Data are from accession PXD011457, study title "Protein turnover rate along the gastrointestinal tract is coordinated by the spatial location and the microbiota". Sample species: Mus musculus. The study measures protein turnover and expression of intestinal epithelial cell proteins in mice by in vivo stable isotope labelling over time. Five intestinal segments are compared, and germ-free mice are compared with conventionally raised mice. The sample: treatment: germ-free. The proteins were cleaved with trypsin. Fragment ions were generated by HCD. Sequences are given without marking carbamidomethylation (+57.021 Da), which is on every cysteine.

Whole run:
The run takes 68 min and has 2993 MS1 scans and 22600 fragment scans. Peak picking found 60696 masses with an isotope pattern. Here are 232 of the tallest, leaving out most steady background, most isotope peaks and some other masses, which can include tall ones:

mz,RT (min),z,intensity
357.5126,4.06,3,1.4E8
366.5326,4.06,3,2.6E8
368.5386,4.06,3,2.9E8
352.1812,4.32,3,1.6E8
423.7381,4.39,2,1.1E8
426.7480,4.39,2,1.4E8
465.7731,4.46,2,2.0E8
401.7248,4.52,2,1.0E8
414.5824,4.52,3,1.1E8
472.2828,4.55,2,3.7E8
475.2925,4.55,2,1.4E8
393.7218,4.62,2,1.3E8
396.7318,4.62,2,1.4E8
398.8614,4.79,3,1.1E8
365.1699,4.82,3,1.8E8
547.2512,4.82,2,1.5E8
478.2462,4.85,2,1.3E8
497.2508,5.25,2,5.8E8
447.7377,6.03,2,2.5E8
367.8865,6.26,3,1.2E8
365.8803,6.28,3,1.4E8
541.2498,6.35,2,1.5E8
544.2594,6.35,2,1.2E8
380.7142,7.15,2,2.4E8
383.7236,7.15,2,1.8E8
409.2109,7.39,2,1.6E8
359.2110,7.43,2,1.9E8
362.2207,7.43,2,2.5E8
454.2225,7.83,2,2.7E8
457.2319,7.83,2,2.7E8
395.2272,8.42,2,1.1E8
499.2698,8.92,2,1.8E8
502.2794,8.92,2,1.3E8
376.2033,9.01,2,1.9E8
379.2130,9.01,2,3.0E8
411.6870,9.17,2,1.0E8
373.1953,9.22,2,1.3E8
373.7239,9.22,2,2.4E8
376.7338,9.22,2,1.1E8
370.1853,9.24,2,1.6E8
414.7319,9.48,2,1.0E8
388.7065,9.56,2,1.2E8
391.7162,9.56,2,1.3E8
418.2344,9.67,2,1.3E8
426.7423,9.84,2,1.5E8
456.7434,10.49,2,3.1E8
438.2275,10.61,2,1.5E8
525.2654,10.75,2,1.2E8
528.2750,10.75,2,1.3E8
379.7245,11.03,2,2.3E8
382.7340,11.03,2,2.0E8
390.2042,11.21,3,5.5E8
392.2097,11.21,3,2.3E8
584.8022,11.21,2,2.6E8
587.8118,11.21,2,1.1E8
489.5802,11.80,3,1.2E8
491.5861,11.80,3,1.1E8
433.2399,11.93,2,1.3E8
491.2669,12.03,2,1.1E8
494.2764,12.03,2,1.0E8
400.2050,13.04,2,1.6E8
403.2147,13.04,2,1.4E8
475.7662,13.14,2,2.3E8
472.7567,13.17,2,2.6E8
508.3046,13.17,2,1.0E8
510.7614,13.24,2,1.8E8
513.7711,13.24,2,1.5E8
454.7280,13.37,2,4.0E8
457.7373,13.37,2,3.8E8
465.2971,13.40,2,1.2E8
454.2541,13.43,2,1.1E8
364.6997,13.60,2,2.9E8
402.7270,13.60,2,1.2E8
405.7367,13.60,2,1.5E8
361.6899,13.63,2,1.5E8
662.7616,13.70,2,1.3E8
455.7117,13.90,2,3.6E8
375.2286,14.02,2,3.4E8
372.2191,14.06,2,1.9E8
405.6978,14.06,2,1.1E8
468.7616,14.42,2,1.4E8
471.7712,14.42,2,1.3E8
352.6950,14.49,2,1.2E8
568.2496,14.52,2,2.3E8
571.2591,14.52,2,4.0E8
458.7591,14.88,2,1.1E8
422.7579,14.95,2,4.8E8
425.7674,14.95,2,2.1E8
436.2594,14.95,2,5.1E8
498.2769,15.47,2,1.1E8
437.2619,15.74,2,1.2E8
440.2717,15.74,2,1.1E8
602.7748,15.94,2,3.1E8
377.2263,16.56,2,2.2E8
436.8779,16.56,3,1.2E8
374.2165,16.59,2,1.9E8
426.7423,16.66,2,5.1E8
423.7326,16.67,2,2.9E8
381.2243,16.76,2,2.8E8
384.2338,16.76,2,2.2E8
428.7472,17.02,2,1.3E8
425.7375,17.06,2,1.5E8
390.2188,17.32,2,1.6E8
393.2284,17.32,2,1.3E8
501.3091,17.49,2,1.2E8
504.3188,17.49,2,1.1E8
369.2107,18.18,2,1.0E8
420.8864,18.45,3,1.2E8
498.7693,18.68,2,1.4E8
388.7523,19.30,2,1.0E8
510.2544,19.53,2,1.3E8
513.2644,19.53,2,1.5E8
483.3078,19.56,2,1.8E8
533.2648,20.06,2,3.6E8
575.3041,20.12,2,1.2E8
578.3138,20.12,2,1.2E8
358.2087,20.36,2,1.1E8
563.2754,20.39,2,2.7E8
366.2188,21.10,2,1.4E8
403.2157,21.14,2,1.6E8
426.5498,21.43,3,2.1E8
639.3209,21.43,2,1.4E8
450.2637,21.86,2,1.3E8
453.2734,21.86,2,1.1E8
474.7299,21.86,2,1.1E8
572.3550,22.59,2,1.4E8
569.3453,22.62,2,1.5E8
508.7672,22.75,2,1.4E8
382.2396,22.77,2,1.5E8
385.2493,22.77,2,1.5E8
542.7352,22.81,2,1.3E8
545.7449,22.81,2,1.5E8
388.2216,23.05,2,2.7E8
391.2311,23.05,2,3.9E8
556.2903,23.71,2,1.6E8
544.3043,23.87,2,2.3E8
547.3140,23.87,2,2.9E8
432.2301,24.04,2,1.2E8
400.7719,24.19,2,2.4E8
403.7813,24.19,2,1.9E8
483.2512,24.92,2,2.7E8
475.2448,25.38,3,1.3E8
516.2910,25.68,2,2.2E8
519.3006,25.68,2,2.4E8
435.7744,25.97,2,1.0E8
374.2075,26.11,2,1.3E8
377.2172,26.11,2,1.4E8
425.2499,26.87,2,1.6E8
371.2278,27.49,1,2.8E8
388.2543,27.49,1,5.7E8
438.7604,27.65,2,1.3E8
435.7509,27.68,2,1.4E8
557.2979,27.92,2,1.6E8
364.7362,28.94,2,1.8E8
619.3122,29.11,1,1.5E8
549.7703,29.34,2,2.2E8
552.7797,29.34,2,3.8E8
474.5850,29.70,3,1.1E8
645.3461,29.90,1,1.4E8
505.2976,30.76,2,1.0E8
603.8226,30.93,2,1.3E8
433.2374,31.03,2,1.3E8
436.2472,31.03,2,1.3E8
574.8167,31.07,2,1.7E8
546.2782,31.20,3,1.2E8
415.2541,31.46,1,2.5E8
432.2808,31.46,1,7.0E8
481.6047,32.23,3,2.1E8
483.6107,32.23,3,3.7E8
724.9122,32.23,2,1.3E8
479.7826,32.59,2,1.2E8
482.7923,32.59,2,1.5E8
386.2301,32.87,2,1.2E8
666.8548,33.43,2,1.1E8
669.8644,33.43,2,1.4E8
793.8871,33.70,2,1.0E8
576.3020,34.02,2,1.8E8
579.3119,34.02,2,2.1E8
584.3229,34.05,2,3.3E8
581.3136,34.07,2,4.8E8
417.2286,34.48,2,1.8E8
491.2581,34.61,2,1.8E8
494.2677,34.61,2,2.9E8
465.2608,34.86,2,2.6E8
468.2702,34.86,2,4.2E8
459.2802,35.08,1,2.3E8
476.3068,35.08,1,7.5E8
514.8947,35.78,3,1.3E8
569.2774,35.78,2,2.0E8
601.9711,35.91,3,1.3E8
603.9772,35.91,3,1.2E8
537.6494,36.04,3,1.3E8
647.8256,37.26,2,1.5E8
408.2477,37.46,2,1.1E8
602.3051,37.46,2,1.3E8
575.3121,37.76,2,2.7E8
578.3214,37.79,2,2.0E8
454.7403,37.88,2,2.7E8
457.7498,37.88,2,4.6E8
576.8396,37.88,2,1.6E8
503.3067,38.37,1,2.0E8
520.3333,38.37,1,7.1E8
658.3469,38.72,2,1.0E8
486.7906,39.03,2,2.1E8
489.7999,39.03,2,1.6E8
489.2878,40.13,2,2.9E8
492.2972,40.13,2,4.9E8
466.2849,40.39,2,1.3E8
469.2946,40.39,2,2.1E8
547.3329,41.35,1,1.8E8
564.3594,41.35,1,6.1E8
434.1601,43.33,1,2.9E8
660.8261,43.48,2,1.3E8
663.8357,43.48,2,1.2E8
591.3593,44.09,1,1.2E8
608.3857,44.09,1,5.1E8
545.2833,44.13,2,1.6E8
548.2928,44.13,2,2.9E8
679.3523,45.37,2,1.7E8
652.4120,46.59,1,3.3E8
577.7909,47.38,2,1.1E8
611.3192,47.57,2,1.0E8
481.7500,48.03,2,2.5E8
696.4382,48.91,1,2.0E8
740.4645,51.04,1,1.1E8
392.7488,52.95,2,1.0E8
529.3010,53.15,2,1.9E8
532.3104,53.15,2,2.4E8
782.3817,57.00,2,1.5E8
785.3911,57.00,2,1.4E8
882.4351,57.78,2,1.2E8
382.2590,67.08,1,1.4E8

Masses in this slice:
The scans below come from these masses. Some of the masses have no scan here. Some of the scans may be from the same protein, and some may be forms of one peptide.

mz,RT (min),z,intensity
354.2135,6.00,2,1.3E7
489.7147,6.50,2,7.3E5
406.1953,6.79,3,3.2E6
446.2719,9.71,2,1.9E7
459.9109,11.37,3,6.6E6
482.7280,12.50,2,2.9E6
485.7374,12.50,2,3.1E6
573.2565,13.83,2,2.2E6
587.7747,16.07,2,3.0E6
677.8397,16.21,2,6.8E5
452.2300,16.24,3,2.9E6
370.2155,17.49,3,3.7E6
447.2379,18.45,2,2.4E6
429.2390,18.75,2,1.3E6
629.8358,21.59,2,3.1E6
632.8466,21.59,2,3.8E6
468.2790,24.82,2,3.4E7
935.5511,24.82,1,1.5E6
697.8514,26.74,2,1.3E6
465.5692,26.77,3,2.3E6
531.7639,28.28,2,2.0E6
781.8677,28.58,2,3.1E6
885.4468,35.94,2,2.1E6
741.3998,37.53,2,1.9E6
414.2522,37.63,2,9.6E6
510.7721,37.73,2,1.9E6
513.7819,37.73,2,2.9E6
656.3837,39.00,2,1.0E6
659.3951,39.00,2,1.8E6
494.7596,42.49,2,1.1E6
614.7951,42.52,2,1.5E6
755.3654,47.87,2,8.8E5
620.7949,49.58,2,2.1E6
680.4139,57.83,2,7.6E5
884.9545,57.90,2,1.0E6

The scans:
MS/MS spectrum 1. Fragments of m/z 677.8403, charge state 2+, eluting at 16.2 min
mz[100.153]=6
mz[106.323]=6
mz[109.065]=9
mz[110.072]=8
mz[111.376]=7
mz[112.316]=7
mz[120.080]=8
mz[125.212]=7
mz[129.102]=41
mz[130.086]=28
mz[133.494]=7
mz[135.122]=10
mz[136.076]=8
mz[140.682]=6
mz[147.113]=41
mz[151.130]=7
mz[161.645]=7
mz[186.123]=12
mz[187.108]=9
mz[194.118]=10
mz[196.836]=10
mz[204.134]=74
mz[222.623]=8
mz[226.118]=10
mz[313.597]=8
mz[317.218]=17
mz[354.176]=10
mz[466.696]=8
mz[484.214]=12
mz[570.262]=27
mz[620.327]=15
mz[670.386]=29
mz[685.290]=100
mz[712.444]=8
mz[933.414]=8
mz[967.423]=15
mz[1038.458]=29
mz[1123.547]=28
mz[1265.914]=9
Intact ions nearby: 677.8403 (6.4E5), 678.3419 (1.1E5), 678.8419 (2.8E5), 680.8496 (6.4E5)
Assignments:
147.113: y1 +K
204.134: y2 +G
317.218: y3 +L
670.386: y7
620.327: y13^2+
570.262: b6
685.290: b7 +D
967.423: b10 +PQG
484.214: b10^2+
1038.458: b11 +A
129.102: y1-H2O
130.086: y1-NH3
186.123: y2-H2O
187.108: y2-NH3
226.118: int(PQ)
354.176: int(PQGA)
Top candidate: DGSPRGDPQGALGK
Confidence: very high
Source protein: Epiplakin (Eppk1, Q8R0W0)

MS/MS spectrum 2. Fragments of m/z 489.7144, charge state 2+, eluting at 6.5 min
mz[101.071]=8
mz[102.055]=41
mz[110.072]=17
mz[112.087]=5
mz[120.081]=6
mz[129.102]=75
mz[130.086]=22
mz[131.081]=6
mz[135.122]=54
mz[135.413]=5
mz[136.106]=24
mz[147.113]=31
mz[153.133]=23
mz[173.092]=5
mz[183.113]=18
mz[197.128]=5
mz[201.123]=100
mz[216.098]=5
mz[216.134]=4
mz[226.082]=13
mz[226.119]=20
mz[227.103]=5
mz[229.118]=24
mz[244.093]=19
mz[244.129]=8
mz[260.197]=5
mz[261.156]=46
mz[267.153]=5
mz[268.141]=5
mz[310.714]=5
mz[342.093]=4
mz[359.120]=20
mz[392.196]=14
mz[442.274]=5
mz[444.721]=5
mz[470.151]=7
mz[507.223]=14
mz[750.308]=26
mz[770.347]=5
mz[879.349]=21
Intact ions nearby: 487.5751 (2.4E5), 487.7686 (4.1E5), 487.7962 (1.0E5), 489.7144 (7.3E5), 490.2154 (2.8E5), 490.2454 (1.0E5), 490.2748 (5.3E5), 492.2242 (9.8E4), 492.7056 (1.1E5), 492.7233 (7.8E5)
Assignments:
147.113: y1 +K
261.156: y2 +N
392.196: y3 +M
507.223: y4 +D
750.308: y6 +NE
879.349: y7 +E
229.118: b2 +VE
129.102: y1-H2O
130.086: y1-NH3
244.129: y2-NH3
201.123: a2
216.098: int(EN-CO)
226.082: int(EN-H2O)
244.093: int(EN)
359.120: int(NED)
102.055: imm. E
Top candidate: VENEDMNK
Confidence: very high
Source protein: Septin-2 (Septin2, P42208)

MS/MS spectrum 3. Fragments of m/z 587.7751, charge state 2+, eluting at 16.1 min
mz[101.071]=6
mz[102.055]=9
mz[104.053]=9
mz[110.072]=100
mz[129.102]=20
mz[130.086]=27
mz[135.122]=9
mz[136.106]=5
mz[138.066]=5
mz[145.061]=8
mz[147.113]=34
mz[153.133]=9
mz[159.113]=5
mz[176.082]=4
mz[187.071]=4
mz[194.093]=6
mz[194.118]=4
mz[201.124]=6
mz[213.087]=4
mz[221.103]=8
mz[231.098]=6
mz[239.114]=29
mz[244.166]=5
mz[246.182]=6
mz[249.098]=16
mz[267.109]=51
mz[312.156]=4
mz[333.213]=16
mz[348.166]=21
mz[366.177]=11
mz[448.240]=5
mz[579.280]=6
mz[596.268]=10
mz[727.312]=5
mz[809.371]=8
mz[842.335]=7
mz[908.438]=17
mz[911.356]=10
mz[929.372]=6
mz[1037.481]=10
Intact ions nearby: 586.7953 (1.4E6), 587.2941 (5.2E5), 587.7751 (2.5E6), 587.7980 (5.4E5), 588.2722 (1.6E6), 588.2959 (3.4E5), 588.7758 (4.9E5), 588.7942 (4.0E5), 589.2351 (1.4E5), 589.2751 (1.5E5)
Assignments:
147.113: y1 +K
246.182: y2 +V
333.213: y3 +S
448.240: y4 +D
579.280: y5 +M
809.371: y7 +TE
908.438: y8 +V
1037.481: y9 +E
267.109: b2 +HE
366.177: b3 +V
596.268: b5 +TE
727.312: b6 +M
842.335: b7 +D
929.372: b8 +S
129.102: y1-H2O
130.086: y1-NH3
249.098: b2-H2O
348.166: b3-H2O
911.356: b8-H2O
239.114: a2
201.124: int(VT)
213.087: int(TE-H2O)
231.098: int(TE)
102.055: imm. E
104.053: imm. M
110.072: imm. H
Top candidate: HEVTEMDSVK
Confidence: very high
Source protein: Epiplakin (Eppk1, Q8R0W0)

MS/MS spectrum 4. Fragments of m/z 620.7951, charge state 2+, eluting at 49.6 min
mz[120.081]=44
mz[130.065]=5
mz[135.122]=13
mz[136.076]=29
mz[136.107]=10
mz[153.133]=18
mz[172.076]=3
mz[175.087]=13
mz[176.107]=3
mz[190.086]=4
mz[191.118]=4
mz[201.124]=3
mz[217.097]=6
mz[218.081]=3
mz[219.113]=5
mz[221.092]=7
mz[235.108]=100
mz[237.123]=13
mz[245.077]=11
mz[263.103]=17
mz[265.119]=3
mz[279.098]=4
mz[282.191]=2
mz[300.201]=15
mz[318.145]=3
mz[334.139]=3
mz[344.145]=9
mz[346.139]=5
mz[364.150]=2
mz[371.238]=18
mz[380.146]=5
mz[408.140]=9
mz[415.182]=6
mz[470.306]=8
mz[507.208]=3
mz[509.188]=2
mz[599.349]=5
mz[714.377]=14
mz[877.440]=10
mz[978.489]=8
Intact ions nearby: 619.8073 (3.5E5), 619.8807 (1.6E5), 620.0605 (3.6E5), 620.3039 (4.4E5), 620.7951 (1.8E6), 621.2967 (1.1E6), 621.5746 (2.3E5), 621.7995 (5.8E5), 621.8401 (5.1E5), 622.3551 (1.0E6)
Assignments:
153.133: y1 +K(+6)
300.201: y2 +F
371.238: y3 +A
470.306: y4 +V
599.349: y5 +E
714.377: y6 +D
877.440: y7 +Y
978.489: y8 +T
263.103: b2 +DF
364.150: b3 +T
135.122: y1-H2O
136.107: y1-NH3
282.191: y2-H2O
346.139: b3-H2O
235.108: a2
191.118: int(AF-CO)
219.113: int(AF)
237.123: int(TY-CO)
245.077: int(DE)
265.119: int(TY)
279.098: int(YD)
344.145: int(DEV)
380.146: int(TYD)
408.140: int(YDE)
415.182: int(DEVA)
507.208: int(YDEV)
509.188: int(TYDE)
120.081: imm. F
136.076: imm. Y
Top candidate: DFTYDEVAFK(+6)
Confidence: very high
Source protein: Sucrase-isomaltase, intestinal (Sis, F8VQM5)

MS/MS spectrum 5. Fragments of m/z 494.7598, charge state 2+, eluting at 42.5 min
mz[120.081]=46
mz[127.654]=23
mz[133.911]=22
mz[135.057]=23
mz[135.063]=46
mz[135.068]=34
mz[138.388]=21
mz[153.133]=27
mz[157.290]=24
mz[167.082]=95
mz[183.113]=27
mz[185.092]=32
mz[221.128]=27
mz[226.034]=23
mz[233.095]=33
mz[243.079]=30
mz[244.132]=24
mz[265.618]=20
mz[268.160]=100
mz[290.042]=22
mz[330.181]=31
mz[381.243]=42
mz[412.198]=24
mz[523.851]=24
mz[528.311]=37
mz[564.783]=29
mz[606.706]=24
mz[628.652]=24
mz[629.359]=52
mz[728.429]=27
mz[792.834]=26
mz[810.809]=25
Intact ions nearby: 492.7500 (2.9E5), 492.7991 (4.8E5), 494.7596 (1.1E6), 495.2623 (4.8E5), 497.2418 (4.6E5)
Assignments:
153.133: y1 +K(+6)
268.160: y2 +D
381.243: y3 +L
528.311: y4 +F
629.359: y5 +T
728.429: y6 +V
243.079: b2-H2O
233.095: a2
120.081: imm. F
Top candidate: EMVTFLDK(+6)
Confidence: very high
Source protein: Bifunctional epoxide hydrolase 2 (Ephx2, P34914)

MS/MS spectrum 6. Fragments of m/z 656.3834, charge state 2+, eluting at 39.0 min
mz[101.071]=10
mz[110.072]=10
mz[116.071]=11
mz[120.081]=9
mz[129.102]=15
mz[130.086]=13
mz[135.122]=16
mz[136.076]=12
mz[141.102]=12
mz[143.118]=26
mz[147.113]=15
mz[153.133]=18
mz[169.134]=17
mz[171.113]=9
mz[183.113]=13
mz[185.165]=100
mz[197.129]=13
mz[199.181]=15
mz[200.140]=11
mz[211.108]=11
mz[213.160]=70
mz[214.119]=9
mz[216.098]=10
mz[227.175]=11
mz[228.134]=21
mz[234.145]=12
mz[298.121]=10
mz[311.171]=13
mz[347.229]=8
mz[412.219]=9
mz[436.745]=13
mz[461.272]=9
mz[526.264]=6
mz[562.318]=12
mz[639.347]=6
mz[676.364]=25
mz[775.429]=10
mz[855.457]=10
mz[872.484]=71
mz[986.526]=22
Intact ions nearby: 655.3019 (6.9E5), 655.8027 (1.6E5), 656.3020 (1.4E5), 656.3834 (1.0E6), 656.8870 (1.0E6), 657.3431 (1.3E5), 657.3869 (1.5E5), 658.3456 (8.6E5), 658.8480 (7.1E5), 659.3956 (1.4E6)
Assignments:
147.113: y1 +K
234.145: y2 +S
347.229: y3 +L
461.272: y4 +N
562.318: y5 +T
676.364: y6 +N
775.429: y7 +V
872.484: y8 +P
436.745: y8^2+
986.526: y9 +N
213.160: b2 +VI
129.102: y1-H2O
130.086: y1-NH3
855.457: y8-NH3
185.165: a2
169.134: int(PV-CO)
197.129: int(PV)
199.181: int(IL-CO)
200.140: int(LN-CO)
214.119: int(VN)
216.098: int(NT)
227.175: int(IL)
228.134: int(LN)
311.171: int(NPV)
412.219: int(PVNT)
526.264: int(PVNTN)
639.347: int(PVNTNL)
Top candidate: VILNPVNTNLSK
Confidence: very high
Source protein: Kinesin family member 13B (Kif13b, A0A286YCV9)

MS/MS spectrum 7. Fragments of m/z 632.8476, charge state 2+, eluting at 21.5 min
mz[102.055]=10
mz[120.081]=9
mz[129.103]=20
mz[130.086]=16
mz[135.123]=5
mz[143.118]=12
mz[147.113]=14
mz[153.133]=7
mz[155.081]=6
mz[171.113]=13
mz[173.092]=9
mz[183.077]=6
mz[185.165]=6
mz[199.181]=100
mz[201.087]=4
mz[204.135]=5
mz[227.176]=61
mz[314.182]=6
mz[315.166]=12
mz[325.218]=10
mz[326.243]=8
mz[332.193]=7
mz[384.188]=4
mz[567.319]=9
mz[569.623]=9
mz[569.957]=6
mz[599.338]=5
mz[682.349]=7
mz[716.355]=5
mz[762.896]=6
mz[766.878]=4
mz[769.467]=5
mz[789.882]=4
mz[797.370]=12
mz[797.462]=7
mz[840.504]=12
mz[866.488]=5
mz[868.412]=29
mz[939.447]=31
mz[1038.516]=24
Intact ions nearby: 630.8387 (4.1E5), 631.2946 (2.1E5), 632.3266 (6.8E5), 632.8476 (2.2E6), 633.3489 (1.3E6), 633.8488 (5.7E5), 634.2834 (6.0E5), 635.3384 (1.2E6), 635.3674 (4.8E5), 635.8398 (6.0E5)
Assignments:
153.133: y1 +K(+6)
325.218: y3 +TA
567.319: y5 +NQ
682.349: y6 +D
797.370: y7 +D
868.412: y8 +A
939.447: y9 +A
1038.516: y10 +V
227.176: b2 +LI
326.243: b3 +V
135.123: y1-H2O
199.181: a2
143.118: int(VA-CO)
155.081: int(TA-H2O)
171.113: int(VA)
173.092: int(TA)
Top candidate: LIVAADDNQTAK(+6)
Confidence: very high
Source protein: Sucrase-isomaltase, intestinal (Sis, F8VQM5)

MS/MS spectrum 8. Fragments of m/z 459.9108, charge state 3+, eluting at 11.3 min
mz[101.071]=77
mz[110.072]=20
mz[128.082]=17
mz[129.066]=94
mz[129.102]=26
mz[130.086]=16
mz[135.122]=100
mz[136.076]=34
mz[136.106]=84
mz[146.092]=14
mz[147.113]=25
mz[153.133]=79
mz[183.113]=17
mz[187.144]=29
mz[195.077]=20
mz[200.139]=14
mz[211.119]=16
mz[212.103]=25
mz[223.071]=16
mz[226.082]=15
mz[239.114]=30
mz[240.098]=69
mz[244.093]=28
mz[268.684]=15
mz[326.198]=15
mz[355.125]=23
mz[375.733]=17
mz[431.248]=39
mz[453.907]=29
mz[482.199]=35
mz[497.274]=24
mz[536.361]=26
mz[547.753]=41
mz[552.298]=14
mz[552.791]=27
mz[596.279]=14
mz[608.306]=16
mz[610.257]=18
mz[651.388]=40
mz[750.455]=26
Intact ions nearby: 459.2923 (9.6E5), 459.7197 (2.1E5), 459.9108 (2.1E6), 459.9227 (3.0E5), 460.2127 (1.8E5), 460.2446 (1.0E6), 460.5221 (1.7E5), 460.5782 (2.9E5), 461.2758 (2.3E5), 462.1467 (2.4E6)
Assignments: nothing assigned
Top candidate: unidentified

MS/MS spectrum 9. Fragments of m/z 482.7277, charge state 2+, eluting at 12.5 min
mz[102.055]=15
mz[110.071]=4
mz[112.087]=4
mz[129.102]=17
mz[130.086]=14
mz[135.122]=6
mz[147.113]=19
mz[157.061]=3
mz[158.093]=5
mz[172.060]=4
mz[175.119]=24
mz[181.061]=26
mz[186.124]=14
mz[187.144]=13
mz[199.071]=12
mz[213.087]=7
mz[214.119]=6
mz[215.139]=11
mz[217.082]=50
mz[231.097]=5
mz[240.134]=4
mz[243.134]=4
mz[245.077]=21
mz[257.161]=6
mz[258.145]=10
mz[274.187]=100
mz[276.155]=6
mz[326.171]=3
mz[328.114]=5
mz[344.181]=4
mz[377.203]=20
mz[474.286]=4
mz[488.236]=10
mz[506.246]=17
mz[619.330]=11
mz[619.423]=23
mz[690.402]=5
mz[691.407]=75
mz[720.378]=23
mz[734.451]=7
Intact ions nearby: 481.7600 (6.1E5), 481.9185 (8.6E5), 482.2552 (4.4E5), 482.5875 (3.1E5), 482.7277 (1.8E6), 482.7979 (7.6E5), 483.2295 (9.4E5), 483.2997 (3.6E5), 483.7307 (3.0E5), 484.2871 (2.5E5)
Assignments:
147.113: y1 +K
276.155: y2 +E
377.203: y3 +T
506.246: y4 +E
619.330: y5 +L
720.378: y6 +T
245.077: b2 +DE
129.102: y1-H2O
130.086: y1-NH3
258.145: y2-H2O
488.236: y4-H2O
328.114: b3-H2O
217.082: a2
326.171: int(ETL-H2O)
344.181: int(ETL)
102.055: imm. E
Top candidate: DETLETEK
Confidence: very high
Source protein: Alpha-centractin (Actr1a, P61164)

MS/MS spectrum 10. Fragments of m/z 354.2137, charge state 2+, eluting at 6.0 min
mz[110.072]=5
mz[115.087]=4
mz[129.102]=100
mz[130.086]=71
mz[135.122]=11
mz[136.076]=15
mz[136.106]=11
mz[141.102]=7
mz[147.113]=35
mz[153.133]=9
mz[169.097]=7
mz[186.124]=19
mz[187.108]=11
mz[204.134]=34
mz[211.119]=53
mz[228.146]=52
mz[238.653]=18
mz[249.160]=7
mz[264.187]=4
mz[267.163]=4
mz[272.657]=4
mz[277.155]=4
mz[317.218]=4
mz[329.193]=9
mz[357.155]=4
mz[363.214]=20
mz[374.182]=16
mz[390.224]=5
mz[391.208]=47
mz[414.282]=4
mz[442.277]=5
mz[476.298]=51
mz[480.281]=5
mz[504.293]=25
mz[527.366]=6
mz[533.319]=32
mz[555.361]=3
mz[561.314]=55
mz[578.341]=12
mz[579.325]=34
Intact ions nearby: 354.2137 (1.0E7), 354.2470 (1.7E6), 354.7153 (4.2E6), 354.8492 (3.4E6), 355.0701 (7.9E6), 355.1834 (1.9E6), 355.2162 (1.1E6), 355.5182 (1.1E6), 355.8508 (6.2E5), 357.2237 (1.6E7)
Assignments: nothing assigned
Top candidate: unidentified

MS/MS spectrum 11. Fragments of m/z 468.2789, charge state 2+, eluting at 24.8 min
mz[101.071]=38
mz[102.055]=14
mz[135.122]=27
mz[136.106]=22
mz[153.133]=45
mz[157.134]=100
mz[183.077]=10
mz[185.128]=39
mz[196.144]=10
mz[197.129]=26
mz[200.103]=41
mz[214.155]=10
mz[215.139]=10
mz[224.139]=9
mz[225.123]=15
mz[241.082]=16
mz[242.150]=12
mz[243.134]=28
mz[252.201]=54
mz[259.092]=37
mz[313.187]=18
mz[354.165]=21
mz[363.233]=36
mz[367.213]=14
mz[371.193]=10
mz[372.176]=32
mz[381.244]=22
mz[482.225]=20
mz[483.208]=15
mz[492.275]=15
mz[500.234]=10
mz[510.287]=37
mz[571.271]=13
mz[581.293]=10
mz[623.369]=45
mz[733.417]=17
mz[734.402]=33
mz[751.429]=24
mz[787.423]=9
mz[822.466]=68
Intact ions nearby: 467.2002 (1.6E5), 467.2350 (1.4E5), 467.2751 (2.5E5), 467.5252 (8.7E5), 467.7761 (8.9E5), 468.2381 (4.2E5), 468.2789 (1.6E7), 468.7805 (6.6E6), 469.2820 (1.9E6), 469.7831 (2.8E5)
Assignments:
153.133: y1 +K(+6)
252.201: y2 +V
381.244: y3 +E
510.287: y4 +E
623.369: y5 +L
751.429: y6 +Q
822.466: y7 +A
185.128: b2 +IA
313.187: b3 +Q
135.122: y1-H2O
136.106: y1-NH3
363.233: y3-H2O
492.275: y4-H2O
733.417: y6-H2O
734.402: y6-NH3
367.213: y6-H2O^2+
157.134: a2
200.103: int(AQ)
214.155: int(QL-CO)
215.139: int(LE-CO)
225.123: int(LE-H2O)
241.082: int(EE-H2O)
242.150: int(QL)
243.134: int(LE)
259.092: int(EE)
354.165: int(LEE-H2O)
371.193: int(QLE)
372.176: int(LEE)
500.234: int(QLEE)
101.071: imm. Q
102.055: imm. E
Top candidate: IAQLEEVK(+6)
Confidence: very high
Source protein: ATP synthase peripheral stalk subunit b, mitochondrial (Atp5pb, Q9CQQ7)

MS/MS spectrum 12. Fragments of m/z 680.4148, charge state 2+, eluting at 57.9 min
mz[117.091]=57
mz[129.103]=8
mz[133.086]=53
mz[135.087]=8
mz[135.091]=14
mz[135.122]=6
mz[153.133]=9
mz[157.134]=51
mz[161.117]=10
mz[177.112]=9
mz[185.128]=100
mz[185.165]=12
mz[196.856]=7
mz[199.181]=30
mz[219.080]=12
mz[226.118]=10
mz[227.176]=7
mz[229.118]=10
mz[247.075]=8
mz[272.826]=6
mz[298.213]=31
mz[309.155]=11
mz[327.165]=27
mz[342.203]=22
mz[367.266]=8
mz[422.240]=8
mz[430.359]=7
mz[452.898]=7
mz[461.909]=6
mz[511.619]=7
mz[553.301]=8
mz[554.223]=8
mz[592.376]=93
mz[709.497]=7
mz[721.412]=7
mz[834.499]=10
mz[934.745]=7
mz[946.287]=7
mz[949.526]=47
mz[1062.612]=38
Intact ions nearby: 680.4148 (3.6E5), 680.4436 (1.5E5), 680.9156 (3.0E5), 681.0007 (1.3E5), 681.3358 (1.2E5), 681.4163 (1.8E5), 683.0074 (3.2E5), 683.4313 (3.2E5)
Assignments:
153.133: y1 +K(+6)
367.266: y3 +TL
592.376: y5 +PQ
721.412: y6 +E
834.499: y7 +I
949.526: y8 +D
1062.612: y9 +L
185.128: b2 +IA
298.213: b3 +I
135.122: y1-H2O
157.134: a2
199.181: int(IL-CO)
226.118: int(PQ)
227.176: int(IL)
229.118: int(LD)
309.155: int(PQT-H2O)
327.165: int(PQT)
342.203: int(ILD)
Top candidate: IAILDIEPQTLK(+6)
Confidence: very high
Source protein: 55 kDa erythrocyte membrane protein (Mpp1, P70290)

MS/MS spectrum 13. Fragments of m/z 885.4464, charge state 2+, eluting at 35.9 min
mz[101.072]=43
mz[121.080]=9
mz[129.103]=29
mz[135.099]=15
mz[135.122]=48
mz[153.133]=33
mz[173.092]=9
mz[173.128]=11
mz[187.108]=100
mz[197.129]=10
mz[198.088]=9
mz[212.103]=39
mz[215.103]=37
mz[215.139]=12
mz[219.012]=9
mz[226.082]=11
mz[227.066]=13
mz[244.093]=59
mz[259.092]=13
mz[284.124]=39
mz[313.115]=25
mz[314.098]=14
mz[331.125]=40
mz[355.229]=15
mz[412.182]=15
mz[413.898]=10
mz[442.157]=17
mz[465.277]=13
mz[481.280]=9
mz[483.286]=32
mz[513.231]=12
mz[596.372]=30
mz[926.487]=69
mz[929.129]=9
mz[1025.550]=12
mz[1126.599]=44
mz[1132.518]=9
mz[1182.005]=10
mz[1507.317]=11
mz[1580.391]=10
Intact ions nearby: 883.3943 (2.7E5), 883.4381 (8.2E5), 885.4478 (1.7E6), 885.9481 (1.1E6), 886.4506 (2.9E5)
Assignments:
153.133: y1 +K(+6)
355.229: y3 +TT
483.286: y4 +Q
596.372: y5 +I
926.487: y8 +SNE
1025.550: y9 +V
1126.599: y10 +T
215.103: b2 +DV
135.122: y1-H2O
465.277: y4-H2O
187.108: a2
244.093: int(QD)
313.115: int(QDS-H2O)
331.125: int(QDS)
101.072: imm. Q
Top candidate: DVQDSVTVSNEIQTTK(+6)
Confidence: very high
Source protein: a variant or close relative of F-actin-capping protein subunit alpha-1 (Capza1, P47753)

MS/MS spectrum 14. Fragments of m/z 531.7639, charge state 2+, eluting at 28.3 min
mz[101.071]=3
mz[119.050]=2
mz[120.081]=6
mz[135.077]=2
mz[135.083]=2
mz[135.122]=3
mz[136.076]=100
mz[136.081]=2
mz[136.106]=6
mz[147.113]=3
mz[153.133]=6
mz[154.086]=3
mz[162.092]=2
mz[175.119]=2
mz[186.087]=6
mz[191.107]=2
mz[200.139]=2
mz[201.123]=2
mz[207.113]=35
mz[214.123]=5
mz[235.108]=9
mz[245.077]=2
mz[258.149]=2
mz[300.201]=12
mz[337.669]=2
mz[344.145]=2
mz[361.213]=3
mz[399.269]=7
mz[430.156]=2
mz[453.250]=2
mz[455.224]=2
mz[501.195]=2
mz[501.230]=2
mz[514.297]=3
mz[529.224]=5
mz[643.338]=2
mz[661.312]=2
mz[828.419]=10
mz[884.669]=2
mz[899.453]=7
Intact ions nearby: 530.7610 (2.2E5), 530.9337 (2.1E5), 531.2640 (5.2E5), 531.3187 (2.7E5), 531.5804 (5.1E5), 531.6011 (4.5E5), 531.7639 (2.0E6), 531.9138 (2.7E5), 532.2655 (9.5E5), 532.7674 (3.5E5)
Assignments:
153.133: y1 +K(+6)
300.201: y2 +F
399.269: y3 +V
514.297: y4 +D
643.338: y5 +E
828.419: y7 +GQ
899.453: y8 +A
235.108: b2 +YA
135.122: y1-H2O
136.106: y1-NH3
207.113: a2
186.087: int(GQ)
245.077: int(ED)
344.145: int(EDV)
430.156: int(GQED)
101.071: imm. Q
120.081: imm. F
136.076: imm. Y
Top candidate: YAGQEDVFK(+6)
Confidence: very high
Source protein: Kinesin family member 13B (Kif13b, A0A286YCV9)

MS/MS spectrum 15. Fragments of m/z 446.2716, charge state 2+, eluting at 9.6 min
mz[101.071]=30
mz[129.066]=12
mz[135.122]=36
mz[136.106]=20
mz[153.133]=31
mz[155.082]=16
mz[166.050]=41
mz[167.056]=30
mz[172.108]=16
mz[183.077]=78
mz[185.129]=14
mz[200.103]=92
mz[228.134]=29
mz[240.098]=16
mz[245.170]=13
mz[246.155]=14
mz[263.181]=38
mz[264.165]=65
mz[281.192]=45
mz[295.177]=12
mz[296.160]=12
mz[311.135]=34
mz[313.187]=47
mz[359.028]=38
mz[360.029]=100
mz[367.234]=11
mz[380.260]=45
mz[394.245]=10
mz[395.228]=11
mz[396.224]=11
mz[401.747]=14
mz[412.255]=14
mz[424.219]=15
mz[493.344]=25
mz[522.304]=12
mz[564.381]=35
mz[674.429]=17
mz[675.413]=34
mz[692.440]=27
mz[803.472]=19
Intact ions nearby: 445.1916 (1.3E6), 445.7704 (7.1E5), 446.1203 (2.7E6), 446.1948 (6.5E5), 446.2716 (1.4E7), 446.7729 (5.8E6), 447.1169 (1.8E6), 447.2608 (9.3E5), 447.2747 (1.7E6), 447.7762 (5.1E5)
Assignments:
153.133: y1 +K(+6)
281.192: y2 +Q
380.260: y3 +V
493.344: y4 +L
564.381: y5 +A
692.440: y6 +Q
200.103: b2 +AQ
135.122: y1-H2O
136.106: y1-NH3
263.181: y2-H2O
264.165: y2-NH3
675.413: y6-NH3
803.472: y7-NH3
183.077: b2-NH3
311.135: b3-NH3
172.108: a2
185.129: int(AL)
228.134: int(VQ)
313.187: int(QAL)
412.255: int(QALV)
101.071: imm. Q
Top candidate: AQQALVQK(+6)
Confidence: very high
Source protein: ATP synthase peripheral stalk subunit b, mitochondrial (Atp5pb, Q9CQQ7)

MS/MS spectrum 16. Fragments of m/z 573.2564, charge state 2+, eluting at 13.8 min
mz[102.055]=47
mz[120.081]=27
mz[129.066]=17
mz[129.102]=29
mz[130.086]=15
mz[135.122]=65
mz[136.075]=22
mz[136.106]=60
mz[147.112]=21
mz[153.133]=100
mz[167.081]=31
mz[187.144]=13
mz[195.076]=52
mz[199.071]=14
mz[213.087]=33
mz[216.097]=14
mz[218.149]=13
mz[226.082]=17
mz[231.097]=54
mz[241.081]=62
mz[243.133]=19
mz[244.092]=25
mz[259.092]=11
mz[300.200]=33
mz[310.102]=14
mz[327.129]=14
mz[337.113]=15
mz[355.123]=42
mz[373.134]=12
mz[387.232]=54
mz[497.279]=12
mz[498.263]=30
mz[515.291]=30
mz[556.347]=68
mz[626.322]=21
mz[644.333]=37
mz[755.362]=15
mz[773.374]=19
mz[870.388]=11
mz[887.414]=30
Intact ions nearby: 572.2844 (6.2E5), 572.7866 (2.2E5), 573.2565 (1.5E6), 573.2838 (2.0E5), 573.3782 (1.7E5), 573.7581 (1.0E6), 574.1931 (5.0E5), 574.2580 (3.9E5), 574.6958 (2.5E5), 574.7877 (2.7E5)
Assignments:
153.133: y1 +K(+6)
300.200: y2 +F
387.232: y3 +S
515.291: y4 +Q
644.333: y5 +E
773.374: y6 +E
887.414: y7 +N
259.092: b2 +EE
373.134: b3 +N
135.122: y1-H2O
136.106: y1-NH3
497.279: y4-H2O
498.263: y4-NH3
626.322: y5-H2O
755.362: y6-H2O
870.388: y7-NH3
241.081: b2-H2O
355.123: b3-H2O
102.055: a1
231.097: a2
216.097: int(QS)
226.082: int(EN-H2O)
244.092: int(EN)
120.081: imm. F
Top candidate: EENEEQSFK(+6)
Confidence: very high
Source protein: Kinesin family member 13B (Kif13b, A0A286YCV9)

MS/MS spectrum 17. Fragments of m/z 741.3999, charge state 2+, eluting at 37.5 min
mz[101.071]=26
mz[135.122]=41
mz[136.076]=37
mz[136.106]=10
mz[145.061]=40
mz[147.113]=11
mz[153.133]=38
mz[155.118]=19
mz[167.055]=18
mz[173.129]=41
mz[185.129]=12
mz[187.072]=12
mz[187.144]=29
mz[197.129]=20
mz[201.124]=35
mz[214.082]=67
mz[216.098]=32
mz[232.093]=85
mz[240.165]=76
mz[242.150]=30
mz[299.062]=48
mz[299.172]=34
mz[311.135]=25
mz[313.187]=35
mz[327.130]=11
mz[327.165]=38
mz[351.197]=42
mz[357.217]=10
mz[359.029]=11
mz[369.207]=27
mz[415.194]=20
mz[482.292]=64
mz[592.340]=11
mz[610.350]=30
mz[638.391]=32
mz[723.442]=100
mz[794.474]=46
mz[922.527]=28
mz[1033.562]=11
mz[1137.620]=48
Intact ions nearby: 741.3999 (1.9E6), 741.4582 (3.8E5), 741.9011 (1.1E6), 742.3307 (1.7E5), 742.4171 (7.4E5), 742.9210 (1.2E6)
Assignments:
153.133: y1 +K(+6)
240.165: y2 +S
369.207: y3 +E
482.292: y4 +L
610.350: y5 +Q
723.442: y6 +L
794.474: y7 +A
922.527: y8 +Q
1137.620: y10 +SQ
145.061: b2 +SG
232.093: b3 +S
135.122: y1-H2O
136.106: y1-NH3
351.197: y3-H2O
592.340: y5-H2O
1033.562: y9-NH3
214.082: b3-H2O
327.165: b4-H2O
173.129: int(SI-CO)
185.129: int(AL)
201.124: int(SI)
216.098: int(SQ)
242.150: int(LQ)
313.187: int(QAL)
415.194: int(SQQA)
101.071: imm. Q
Top candidate: SGSISQQALQLESK(+6)
Confidence: very high
Source protein: Chloride channel accessory 3B (Clca3b, E9PUL3)

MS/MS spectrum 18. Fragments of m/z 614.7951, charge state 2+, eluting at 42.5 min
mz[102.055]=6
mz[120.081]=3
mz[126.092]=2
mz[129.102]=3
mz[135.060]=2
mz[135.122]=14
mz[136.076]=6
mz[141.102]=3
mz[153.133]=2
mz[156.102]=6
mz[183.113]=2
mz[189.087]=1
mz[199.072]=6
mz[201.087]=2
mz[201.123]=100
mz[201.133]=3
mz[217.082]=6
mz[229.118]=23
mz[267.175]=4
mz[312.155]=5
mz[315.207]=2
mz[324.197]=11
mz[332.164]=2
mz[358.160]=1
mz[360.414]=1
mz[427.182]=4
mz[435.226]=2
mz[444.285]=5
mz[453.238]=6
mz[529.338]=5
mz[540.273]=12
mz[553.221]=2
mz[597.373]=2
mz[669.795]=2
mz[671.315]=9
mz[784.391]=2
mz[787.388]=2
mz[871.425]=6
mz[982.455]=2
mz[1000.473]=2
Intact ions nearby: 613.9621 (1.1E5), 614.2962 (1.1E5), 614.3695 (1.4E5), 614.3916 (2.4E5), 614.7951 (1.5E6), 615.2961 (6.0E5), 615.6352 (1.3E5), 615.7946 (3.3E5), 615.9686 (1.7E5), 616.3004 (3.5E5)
Assignments:
153.133: y1 +K(+6)
267.175: y2 +N
324.197: y3 +G
453.238: y4 +E
540.273: y5 +S
671.315: y6 +M
784.391: y7 +L
871.425: y8 +S
1000.473: y9 +E
229.118: b2 +DI
358.160: b3 +E
135.122: y1-H2O
435.226: y4-H2O
982.455: y9-H2O
427.182: b4-H2O
201.123: a2
189.087: int(ES-CO)
199.072: int(ES-H2O)
217.082: int(ES)
332.164: int(SLM)
102.055: imm. E
Top candidate: DIESLMSEGNK(+6)
Confidence: very high
Source protein: Kinesin family member 13B (Kif13b, A0A286YCV9)

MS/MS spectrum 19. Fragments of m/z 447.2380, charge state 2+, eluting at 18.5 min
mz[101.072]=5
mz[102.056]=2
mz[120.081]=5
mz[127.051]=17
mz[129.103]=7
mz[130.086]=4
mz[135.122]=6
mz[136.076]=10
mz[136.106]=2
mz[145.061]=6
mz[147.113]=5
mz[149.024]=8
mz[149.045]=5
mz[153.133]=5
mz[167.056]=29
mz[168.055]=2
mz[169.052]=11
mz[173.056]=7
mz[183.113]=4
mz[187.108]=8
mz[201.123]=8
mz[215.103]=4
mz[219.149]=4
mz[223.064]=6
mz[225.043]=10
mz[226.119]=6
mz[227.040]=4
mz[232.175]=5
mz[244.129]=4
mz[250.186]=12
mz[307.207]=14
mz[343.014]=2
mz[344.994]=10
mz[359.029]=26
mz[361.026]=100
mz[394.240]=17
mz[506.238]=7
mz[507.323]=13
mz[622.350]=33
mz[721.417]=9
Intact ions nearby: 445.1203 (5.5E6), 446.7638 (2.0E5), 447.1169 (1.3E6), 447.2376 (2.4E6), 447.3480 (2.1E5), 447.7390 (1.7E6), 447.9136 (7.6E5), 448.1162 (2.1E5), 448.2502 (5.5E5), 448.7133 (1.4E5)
Assignments: nothing assigned
Top candidate: unknown

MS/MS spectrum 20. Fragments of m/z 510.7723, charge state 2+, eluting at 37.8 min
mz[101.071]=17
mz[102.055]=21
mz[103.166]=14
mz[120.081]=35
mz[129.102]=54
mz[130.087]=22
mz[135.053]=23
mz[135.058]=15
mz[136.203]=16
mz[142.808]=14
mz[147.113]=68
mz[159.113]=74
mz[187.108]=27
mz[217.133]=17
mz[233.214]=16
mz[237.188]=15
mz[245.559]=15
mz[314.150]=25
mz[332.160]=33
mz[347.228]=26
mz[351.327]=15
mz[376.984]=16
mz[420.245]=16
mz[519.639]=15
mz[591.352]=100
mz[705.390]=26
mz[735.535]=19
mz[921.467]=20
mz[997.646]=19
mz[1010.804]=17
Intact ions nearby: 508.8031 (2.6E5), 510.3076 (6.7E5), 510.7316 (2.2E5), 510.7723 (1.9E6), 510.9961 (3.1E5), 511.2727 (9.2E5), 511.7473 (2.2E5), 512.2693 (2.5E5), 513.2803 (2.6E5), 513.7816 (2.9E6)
Assignments:
147.113: y1 +K
347.228: y3 +SI
591.352: y5 +PF
705.390: y6 +N
921.467: y8 +SE
187.108: b2 +VS
129.102: y1-H2O
130.087: y1-NH3
159.113: a2
314.150: int(PFS-H2O)
332.160: int(PFS)
102.055: imm. E
120.081: imm. F
Top candidate: VSENPFSIK
Confidence: very high
Source protein: Sucrase-isomaltase, intestinal (Sis, F8VQM5)

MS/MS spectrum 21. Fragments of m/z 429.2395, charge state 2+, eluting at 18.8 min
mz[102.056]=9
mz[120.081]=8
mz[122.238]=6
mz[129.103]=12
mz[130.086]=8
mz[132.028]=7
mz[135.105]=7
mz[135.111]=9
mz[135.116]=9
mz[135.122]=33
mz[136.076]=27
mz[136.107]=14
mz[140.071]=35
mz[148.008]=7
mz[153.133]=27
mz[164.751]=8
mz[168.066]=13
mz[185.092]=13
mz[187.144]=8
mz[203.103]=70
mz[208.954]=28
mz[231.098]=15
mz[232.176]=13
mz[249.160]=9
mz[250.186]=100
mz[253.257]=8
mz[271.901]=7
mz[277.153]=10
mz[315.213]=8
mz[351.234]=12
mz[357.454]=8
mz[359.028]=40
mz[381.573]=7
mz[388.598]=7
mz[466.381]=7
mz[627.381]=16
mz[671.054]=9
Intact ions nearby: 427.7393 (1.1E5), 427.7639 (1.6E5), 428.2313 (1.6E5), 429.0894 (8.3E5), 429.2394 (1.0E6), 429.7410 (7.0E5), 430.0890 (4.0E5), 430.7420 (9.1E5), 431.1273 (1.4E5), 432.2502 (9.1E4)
Assignments:
153.133: y1 +K(+6)
250.186: y2 +P
351.234: y3 +T
627.381: y5 +YL
231.098: b2 +TE
135.122: y1-H2O
136.107: y1-NH3
232.176: y2-H2O
203.103: a2
249.160: int(YL-CO)
277.153: int(YL)
102.056: imm. E
136.076: imm. Y
Top candidate: TEYLTPK(+6)
Confidence: very high
Source protein: Chloride channel accessory 3B (Clca3b, E9PUL3)

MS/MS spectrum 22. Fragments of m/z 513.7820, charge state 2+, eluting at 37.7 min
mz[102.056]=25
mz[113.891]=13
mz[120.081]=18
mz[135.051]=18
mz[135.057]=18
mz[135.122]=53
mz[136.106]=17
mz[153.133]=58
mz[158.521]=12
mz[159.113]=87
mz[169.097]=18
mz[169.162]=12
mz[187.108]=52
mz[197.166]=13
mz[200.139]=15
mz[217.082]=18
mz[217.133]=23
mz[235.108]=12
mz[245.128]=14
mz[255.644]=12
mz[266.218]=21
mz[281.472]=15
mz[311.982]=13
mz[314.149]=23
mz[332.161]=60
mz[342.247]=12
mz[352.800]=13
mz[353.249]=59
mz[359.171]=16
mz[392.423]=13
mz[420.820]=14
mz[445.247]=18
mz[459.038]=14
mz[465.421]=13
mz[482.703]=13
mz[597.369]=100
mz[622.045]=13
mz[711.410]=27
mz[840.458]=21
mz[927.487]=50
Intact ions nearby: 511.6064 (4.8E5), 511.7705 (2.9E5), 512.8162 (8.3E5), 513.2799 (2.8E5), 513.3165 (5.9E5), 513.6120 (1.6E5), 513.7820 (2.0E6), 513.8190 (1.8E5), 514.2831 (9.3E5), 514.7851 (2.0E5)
Relative to scan 20, this peptide measures about 6.02 Da heavier. Shared peaks include scan 20's b2. Moved by the same mass: scan 20's y1 to 153.133, y3 to 353.249, y5 to 597.369, y6 to 711.410, y8 to 927.487.
Assignments:
153.133: y1 +K(+6)
266.218: y2 +I
353.249: y3 +S
597.369: y5 +PF
711.410: y6 +N
840.458: y7 +E
927.487: y8 +S
187.108: b2 +VS
135.122: y1-H2O
136.106: y1-NH3
169.097: b2-H2O
159.113: a2
217.082: int(SE)
217.133: int(PF-CO)
235.108: int(FS)
245.128: int(PF)
314.149: int(PFS-H2O)
332.161: int(PFS)
359.171: int(NPF)
445.247: int(PFSI)
102.056: imm. E
120.081: imm. F
Top candidate: VSENPFSIK(+6)
Confidence: very high
Source protein: Sucrase-isomaltase, intestinal (Sis, F8VQM5)

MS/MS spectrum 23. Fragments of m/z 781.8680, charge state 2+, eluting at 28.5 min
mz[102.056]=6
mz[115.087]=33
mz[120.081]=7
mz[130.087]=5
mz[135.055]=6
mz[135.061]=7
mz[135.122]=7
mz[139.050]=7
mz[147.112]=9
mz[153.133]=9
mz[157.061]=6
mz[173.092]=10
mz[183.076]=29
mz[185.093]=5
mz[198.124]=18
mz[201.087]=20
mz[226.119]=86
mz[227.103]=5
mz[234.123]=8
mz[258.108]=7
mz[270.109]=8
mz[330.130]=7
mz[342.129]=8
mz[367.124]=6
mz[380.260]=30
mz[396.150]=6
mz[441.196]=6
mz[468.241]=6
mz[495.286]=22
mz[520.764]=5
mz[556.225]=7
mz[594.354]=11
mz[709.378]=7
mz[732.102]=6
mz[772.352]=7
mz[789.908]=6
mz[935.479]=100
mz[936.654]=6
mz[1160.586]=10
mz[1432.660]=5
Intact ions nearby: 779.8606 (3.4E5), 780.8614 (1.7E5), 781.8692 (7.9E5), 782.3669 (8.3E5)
Assignments:
153.133: y1 +K(+6)
380.260: y4 +GGL
495.286: y5 +D
594.354: y6 +V
709.378: y7 +D
935.479: y9 +PE
468.241: y9^2+
1160.586: y11 +PQ
201.087: b2 +EA
135.122: y1-H2O
183.076: b2-H2O
270.109: b3-H2O
102.056: a1
173.092: a2
198.124: int(PQ-CO)
226.119: int(PQ)
227.103: int(PE)
330.130: int(DVD)
342.129: int(PED)
441.196: int(PEDV)
556.225: int(PEDVD)
Top candidate: EASDPQPEDVDGGLK(+6)
Confidence: very high
Source protein: F-actin-capping protein subunit alpha-1 (Capza1, P47753)

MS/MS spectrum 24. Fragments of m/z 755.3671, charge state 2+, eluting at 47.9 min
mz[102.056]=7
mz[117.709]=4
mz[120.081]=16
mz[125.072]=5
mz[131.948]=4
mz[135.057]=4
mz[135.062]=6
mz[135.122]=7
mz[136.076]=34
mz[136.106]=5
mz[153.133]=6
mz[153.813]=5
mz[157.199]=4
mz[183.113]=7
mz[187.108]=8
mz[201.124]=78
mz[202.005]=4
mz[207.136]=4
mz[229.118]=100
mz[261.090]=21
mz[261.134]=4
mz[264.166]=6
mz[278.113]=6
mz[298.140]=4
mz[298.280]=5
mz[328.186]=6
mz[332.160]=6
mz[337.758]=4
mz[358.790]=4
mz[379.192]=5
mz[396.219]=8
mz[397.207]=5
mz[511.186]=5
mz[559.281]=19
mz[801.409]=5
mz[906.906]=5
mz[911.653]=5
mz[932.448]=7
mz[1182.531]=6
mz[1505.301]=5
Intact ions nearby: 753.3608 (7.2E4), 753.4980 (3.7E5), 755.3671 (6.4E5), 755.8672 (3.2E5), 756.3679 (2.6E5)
Assignments:
153.133: y1 +K(+6)
396.219: y3 +NE
559.281: y4 +Y
801.409: y6 +EI
932.448: y7 +M
229.118: b2 +VE
328.186: b3 +V
135.122: y1-H2O
136.106: y1-NH3
264.166: y2-H2O
379.192: y3-NH3
397.207: b4-H2O
201.124: a2
187.108: int(VS)
261.090: int(ME)
278.113: int(YN)
511.186: int(SYME)
102.056: imm. E
136.076: imm. Y
Top candidate: VEVSYMEIYNEK(+6)
Confidence: very high
Source protein: Kinesin family member 13B (Kif13b, A0A286YCV9)

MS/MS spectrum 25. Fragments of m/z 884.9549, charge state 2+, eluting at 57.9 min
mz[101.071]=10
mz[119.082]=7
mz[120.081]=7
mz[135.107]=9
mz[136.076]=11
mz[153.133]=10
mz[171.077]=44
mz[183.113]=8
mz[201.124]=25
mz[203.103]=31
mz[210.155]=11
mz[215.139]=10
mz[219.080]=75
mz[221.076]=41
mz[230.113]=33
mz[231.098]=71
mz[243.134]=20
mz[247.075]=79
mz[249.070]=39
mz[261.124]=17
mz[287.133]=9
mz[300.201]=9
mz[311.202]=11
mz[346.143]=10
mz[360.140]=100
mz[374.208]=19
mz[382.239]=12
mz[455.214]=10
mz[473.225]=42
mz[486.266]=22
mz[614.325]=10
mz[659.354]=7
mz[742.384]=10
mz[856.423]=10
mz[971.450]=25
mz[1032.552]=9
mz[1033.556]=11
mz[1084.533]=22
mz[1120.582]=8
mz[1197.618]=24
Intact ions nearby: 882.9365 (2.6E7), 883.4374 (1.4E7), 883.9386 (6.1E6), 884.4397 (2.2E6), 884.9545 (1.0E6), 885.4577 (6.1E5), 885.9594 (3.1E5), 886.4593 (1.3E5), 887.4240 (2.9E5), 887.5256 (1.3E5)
Assignments:
153.133: y1 +K(+6)
300.201: y2 +F
486.266: y4 +DA
614.325: y6 +GA
742.384: y8 +GA
856.423: y9 +N
971.450: y10 +D
1197.618: y12 +LL
231.098: b2 +TE
360.140: b3 +E
473.225: b4 +L
455.214: b4-H2O
203.103: a2
215.139: int(EL-CO)
243.134: int(EL)
120.081: imm. F
Top candidate: TEELVLLDNGAGADAFK(+6)
Confidence: very high
Source protein: Calcium-activated chloride channel regulator 4A (Clca4a, Q6Q473)

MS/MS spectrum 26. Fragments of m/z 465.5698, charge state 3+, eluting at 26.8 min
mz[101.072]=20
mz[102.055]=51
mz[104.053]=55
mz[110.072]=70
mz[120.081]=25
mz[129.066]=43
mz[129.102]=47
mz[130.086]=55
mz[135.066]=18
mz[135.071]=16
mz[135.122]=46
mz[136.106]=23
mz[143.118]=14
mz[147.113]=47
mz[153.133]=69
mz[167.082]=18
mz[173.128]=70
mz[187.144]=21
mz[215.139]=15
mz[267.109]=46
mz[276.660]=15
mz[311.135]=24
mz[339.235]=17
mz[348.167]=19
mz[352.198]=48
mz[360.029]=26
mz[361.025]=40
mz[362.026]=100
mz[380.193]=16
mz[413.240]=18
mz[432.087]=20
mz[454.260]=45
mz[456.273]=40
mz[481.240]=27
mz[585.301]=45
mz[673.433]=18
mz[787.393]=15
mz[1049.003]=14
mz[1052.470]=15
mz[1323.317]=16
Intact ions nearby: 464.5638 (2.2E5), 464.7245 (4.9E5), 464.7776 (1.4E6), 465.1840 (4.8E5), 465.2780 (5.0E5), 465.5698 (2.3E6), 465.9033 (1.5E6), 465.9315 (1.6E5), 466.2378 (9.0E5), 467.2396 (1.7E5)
Assignments:
153.133: y1 +K(+6)
339.235: y3 +SV
454.260: y4 +D
585.301: y5 +M
215.139: b2 +TI
352.198: b3 +H
481.240: b4 +E
135.122: y1-H2O
136.106: y1-NH3
187.144: a2
380.193: int(IHE)
102.055: imm. E
104.053: imm. M
110.072: imm. H
Top candidate: TIHEVTEMDSVK(+6)
Confidence: very high
Source protein: Epiplakin (Eppk1, Q8R0W0)

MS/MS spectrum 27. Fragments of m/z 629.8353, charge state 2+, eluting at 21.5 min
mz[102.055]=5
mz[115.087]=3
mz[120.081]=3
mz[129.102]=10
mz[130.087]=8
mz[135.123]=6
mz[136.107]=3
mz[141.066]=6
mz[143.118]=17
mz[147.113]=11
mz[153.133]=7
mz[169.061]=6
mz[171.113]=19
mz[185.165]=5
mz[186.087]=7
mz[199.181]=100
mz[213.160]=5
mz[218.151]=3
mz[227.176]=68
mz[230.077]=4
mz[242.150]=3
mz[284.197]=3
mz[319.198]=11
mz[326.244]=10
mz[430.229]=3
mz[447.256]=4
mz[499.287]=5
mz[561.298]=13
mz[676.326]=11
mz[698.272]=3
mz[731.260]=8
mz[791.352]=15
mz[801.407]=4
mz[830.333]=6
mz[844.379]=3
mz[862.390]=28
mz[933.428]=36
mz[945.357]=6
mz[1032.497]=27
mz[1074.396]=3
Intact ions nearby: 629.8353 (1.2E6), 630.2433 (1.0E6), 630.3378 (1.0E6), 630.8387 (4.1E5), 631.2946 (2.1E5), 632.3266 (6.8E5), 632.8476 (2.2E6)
Against scan 7, this peptide measures about 6.02 Da lighter. Recurring here: scan 7's b2 and b3. Moved by the same mass: that scan's y1 to 147.113, y3 to 319.198, y5 to 561.298, y6 to 676.326, y7 to 791.352.
Assignments:
147.113: y1 +K
218.151: y2 +A
319.198: y3 +T
447.256: y4 +Q
561.298: y5 +N
676.326: y6 +D
791.352: y7 +D
862.390: y8 +A
933.428: y9 +A
1032.497: y10 +V
227.176: b2 +LI
326.244: b3 +V
129.102: y1-H2O
130.087: y1-NH3
430.229: y4-NH3
844.379: y8-H2O
199.181: a2
143.118: int(VA-CO)
171.113: int(VA)
185.165: int(IV-CO)
213.160: int(IV)
230.077: int(DN)
242.150: int(VAA)
284.197: int(IVA)
Top candidate: LIVAADDNQTAK
Confidence: very high
Source protein: Sucrase-isomaltase, intestinal (Sis, F8VQM5)

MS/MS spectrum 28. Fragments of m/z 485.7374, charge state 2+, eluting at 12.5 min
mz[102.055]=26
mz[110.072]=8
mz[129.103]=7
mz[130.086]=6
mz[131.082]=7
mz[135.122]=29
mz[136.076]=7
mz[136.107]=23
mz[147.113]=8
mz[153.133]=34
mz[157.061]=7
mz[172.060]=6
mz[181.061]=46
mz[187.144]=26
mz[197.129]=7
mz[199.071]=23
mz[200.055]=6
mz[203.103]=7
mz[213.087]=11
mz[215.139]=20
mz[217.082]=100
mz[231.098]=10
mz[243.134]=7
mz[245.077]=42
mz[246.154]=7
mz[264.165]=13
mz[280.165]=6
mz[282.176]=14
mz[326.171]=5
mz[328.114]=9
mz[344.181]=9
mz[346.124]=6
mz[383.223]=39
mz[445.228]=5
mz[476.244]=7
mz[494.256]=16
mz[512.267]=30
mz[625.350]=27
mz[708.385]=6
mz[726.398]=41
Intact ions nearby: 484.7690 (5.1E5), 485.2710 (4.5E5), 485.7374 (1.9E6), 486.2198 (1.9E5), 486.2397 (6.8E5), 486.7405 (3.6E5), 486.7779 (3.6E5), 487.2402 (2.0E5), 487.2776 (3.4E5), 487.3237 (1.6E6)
Compared with scan 9, the neutral mass is about 6.02 Da heavier. The peaks in common include scan 9's b2. Shifted by that mass: scan 9's y1 to 153.133, y2 to 282.176, y3 to 383.223, y4 to 512.267, y5 to 625.350.
Assignments:
153.133: y1 +K(+6)
282.176: y2 +E
383.223: y3 +T
512.267: y4 +E
625.350: y5 +L
726.398: y6 +T
245.077: b2 +DE
346.124: b3 +T
135.122: y1-H2O
136.107: y1-NH3
264.165: y2-H2O
494.256: y4-H2O
708.385: y6-H2O
328.114: b3-H2O
217.082: a2
187.144: int(TL-CO)
197.129: int(TL-H2O)
203.103: int(ET-CO)
213.087: int(ET-H2O)
215.139: int(TL)
231.098: int(ET)
243.134: int(LE)
326.171: int(ETL-H2O)
344.181: int(ETL)
445.228: int(TLET)
102.055: imm. E
Top candidate: DETLETEK(+6)
Confidence: very high
Source protein: Alpha-centractin (Actr1a, P61164)

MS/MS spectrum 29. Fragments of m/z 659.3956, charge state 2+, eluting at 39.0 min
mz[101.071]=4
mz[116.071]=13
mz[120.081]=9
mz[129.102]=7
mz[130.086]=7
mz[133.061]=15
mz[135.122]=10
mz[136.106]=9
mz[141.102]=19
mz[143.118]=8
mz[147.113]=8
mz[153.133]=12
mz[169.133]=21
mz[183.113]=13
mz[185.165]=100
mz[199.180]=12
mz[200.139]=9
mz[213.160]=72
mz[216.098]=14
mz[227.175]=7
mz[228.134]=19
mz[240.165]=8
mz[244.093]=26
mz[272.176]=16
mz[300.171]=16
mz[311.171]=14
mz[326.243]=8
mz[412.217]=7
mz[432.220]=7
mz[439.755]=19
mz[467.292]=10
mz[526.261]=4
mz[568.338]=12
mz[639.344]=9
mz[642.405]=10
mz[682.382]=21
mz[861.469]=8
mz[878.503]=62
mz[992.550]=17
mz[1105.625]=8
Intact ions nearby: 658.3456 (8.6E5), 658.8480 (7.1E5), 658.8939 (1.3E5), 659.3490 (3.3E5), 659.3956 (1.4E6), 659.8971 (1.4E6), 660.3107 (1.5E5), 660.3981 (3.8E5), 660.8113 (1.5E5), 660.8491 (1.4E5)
Compared with scan 6, this peptide measures about 6.02 Da heavier. Shared peaks include that scan's b2. Shifted by that mass: scan 6's y1 to 153.133, y2 to 240.165, y4 to 467.292, y5 to 568.338, y6 to 682.382.
Assignments:
153.133: y1 +K(+6)
240.165: y2 +S
467.292: y4 +NL
568.338: y5 +T
682.382: y6 +N
878.503: y8 +PV
439.755: y8^2+
992.550: y9 +N
1105.625: y10 +L
213.160: b2 +VI
326.243: b3 +L
135.122: y1-H2O
136.106: y1-NH3
861.469: y8-NH3
185.165: a2
199.180: int(IL-CO)
200.139: int(LN-CO)
216.098: int(NT)
227.175: int(IL)
228.134: int(LN)
311.171: int(NPV)
412.217: int(PVNT)
526.261: int(PVNTN)
639.344: int(PVNTNL)
Top candidate: VILNPVNTNLSK(+6)
Confidence: very high
Source protein: Kinesin family member 13B (Kif13b, A0A286YCV9)

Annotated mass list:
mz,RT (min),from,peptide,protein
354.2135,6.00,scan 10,unknown,-
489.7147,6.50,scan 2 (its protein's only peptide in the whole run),VENEDMNK,Septin2 (rests on one peptide)
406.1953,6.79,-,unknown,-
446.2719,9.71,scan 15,AQQALVQK(+6),Atp5pb
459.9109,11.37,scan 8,unknown,-
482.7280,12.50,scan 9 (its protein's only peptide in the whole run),DETLETEK,Actr1a (rests on one peptide)
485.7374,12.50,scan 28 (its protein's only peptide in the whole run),DETLETEK(+6),Actr1a (rests on one peptide)
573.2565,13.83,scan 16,EENEEQSFK(+6),Kif13b
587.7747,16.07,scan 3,HEVTEMDSVK,Eppk1
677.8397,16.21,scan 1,DGSPRGDPQGALGK,Eppk1
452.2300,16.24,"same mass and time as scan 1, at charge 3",DGSPRGDPQGALGK,Eppk1
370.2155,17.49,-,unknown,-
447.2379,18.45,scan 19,unknown,-
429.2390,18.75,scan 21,TEYLTPK(+6),Clca3b
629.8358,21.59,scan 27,LIVAADDNQTAK,Sis
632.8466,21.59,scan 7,LIVAADDNQTAK(+6),Sis
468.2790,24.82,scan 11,IAQLEEVK(+6),Atp5pb
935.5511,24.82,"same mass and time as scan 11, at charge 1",IAQLEEVK(+6),Atp5pb
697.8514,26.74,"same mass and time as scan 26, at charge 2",TIHEVTEMDSVK(+6),Eppk1
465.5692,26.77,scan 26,TIHEVTEMDSVK(+6),Eppk1
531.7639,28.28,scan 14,YAGQEDVFK(+6),Kif13b
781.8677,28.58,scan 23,EASDPQPEDVDGGLK(+6),Capza1
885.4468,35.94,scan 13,DVQDSVTVSNEIQTTK(+6),a variant or close relative of Capza1
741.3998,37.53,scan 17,SGSISQQALQLESK(+6),Clca3b
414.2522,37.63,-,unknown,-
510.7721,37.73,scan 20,VSENPFSIK,Sis
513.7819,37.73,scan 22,VSENPFSIK(+6),Sis
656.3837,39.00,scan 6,VILNPVNTNLSK,Kif13b
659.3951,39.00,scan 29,VILNPVNTNLSK(+6),Kif13b
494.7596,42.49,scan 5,EMVTFLDK(+6),Ephx2
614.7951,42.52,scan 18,DIESLMSEGNK(+6),Kif13b
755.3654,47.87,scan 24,VEVSYMEIYNEK(+6),Kif13b
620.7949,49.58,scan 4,DFTYDEVAFK(+6),Sis
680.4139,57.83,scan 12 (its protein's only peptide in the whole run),IAILDIEPQTLK(+6),Mpp1 (rests on one peptide)
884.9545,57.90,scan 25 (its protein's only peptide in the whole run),TEELVLLDNGAGADAFK(+6),Clca4a (rests on one peptide)

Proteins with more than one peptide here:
- Scans 1, 3 and 26: 3 peptides of Epiplakin (Eppk1, Q8R0W0). These scans cover residues 2506-2519 and 2729-2740 of its 6548 residues.
- Scans 4, 7, 20, 22 and 27: 3 peptides of Sucrase-isomaltase, intestinal (Sis, F8VQM5). These scans cover residues 184-192, 387-396 and 1701-1712 of its 1818 residues.
- Scans 6, 14, 16, 18, 24 and 29: 5 peptides of Kinesin family member 13B (Kif13b, A0A286YCV9). These scans cover residues 35-46, 73-81, 137-157 and 196-206 of its 1847 residues.
- Scans 11 and 15: 2 peptides of ATP synthase peripheral stalk subunit b, mitochondrial (Atp5pb, Q9CQQ7). These scans cover residues 132-139 and 155-162 of its 256 residues.
- Scans 13 and 23: 2 peptides of F-actin-capping protein subunit alpha-1 (Capza1, P47753) or of its close relatives.
- Scans 17 and 21: 2 peptides of Chloride channel accessory 3B (Clca3b, E9PUL3). These scans cover residues 88-94 and 483-496 of its 1044 residues.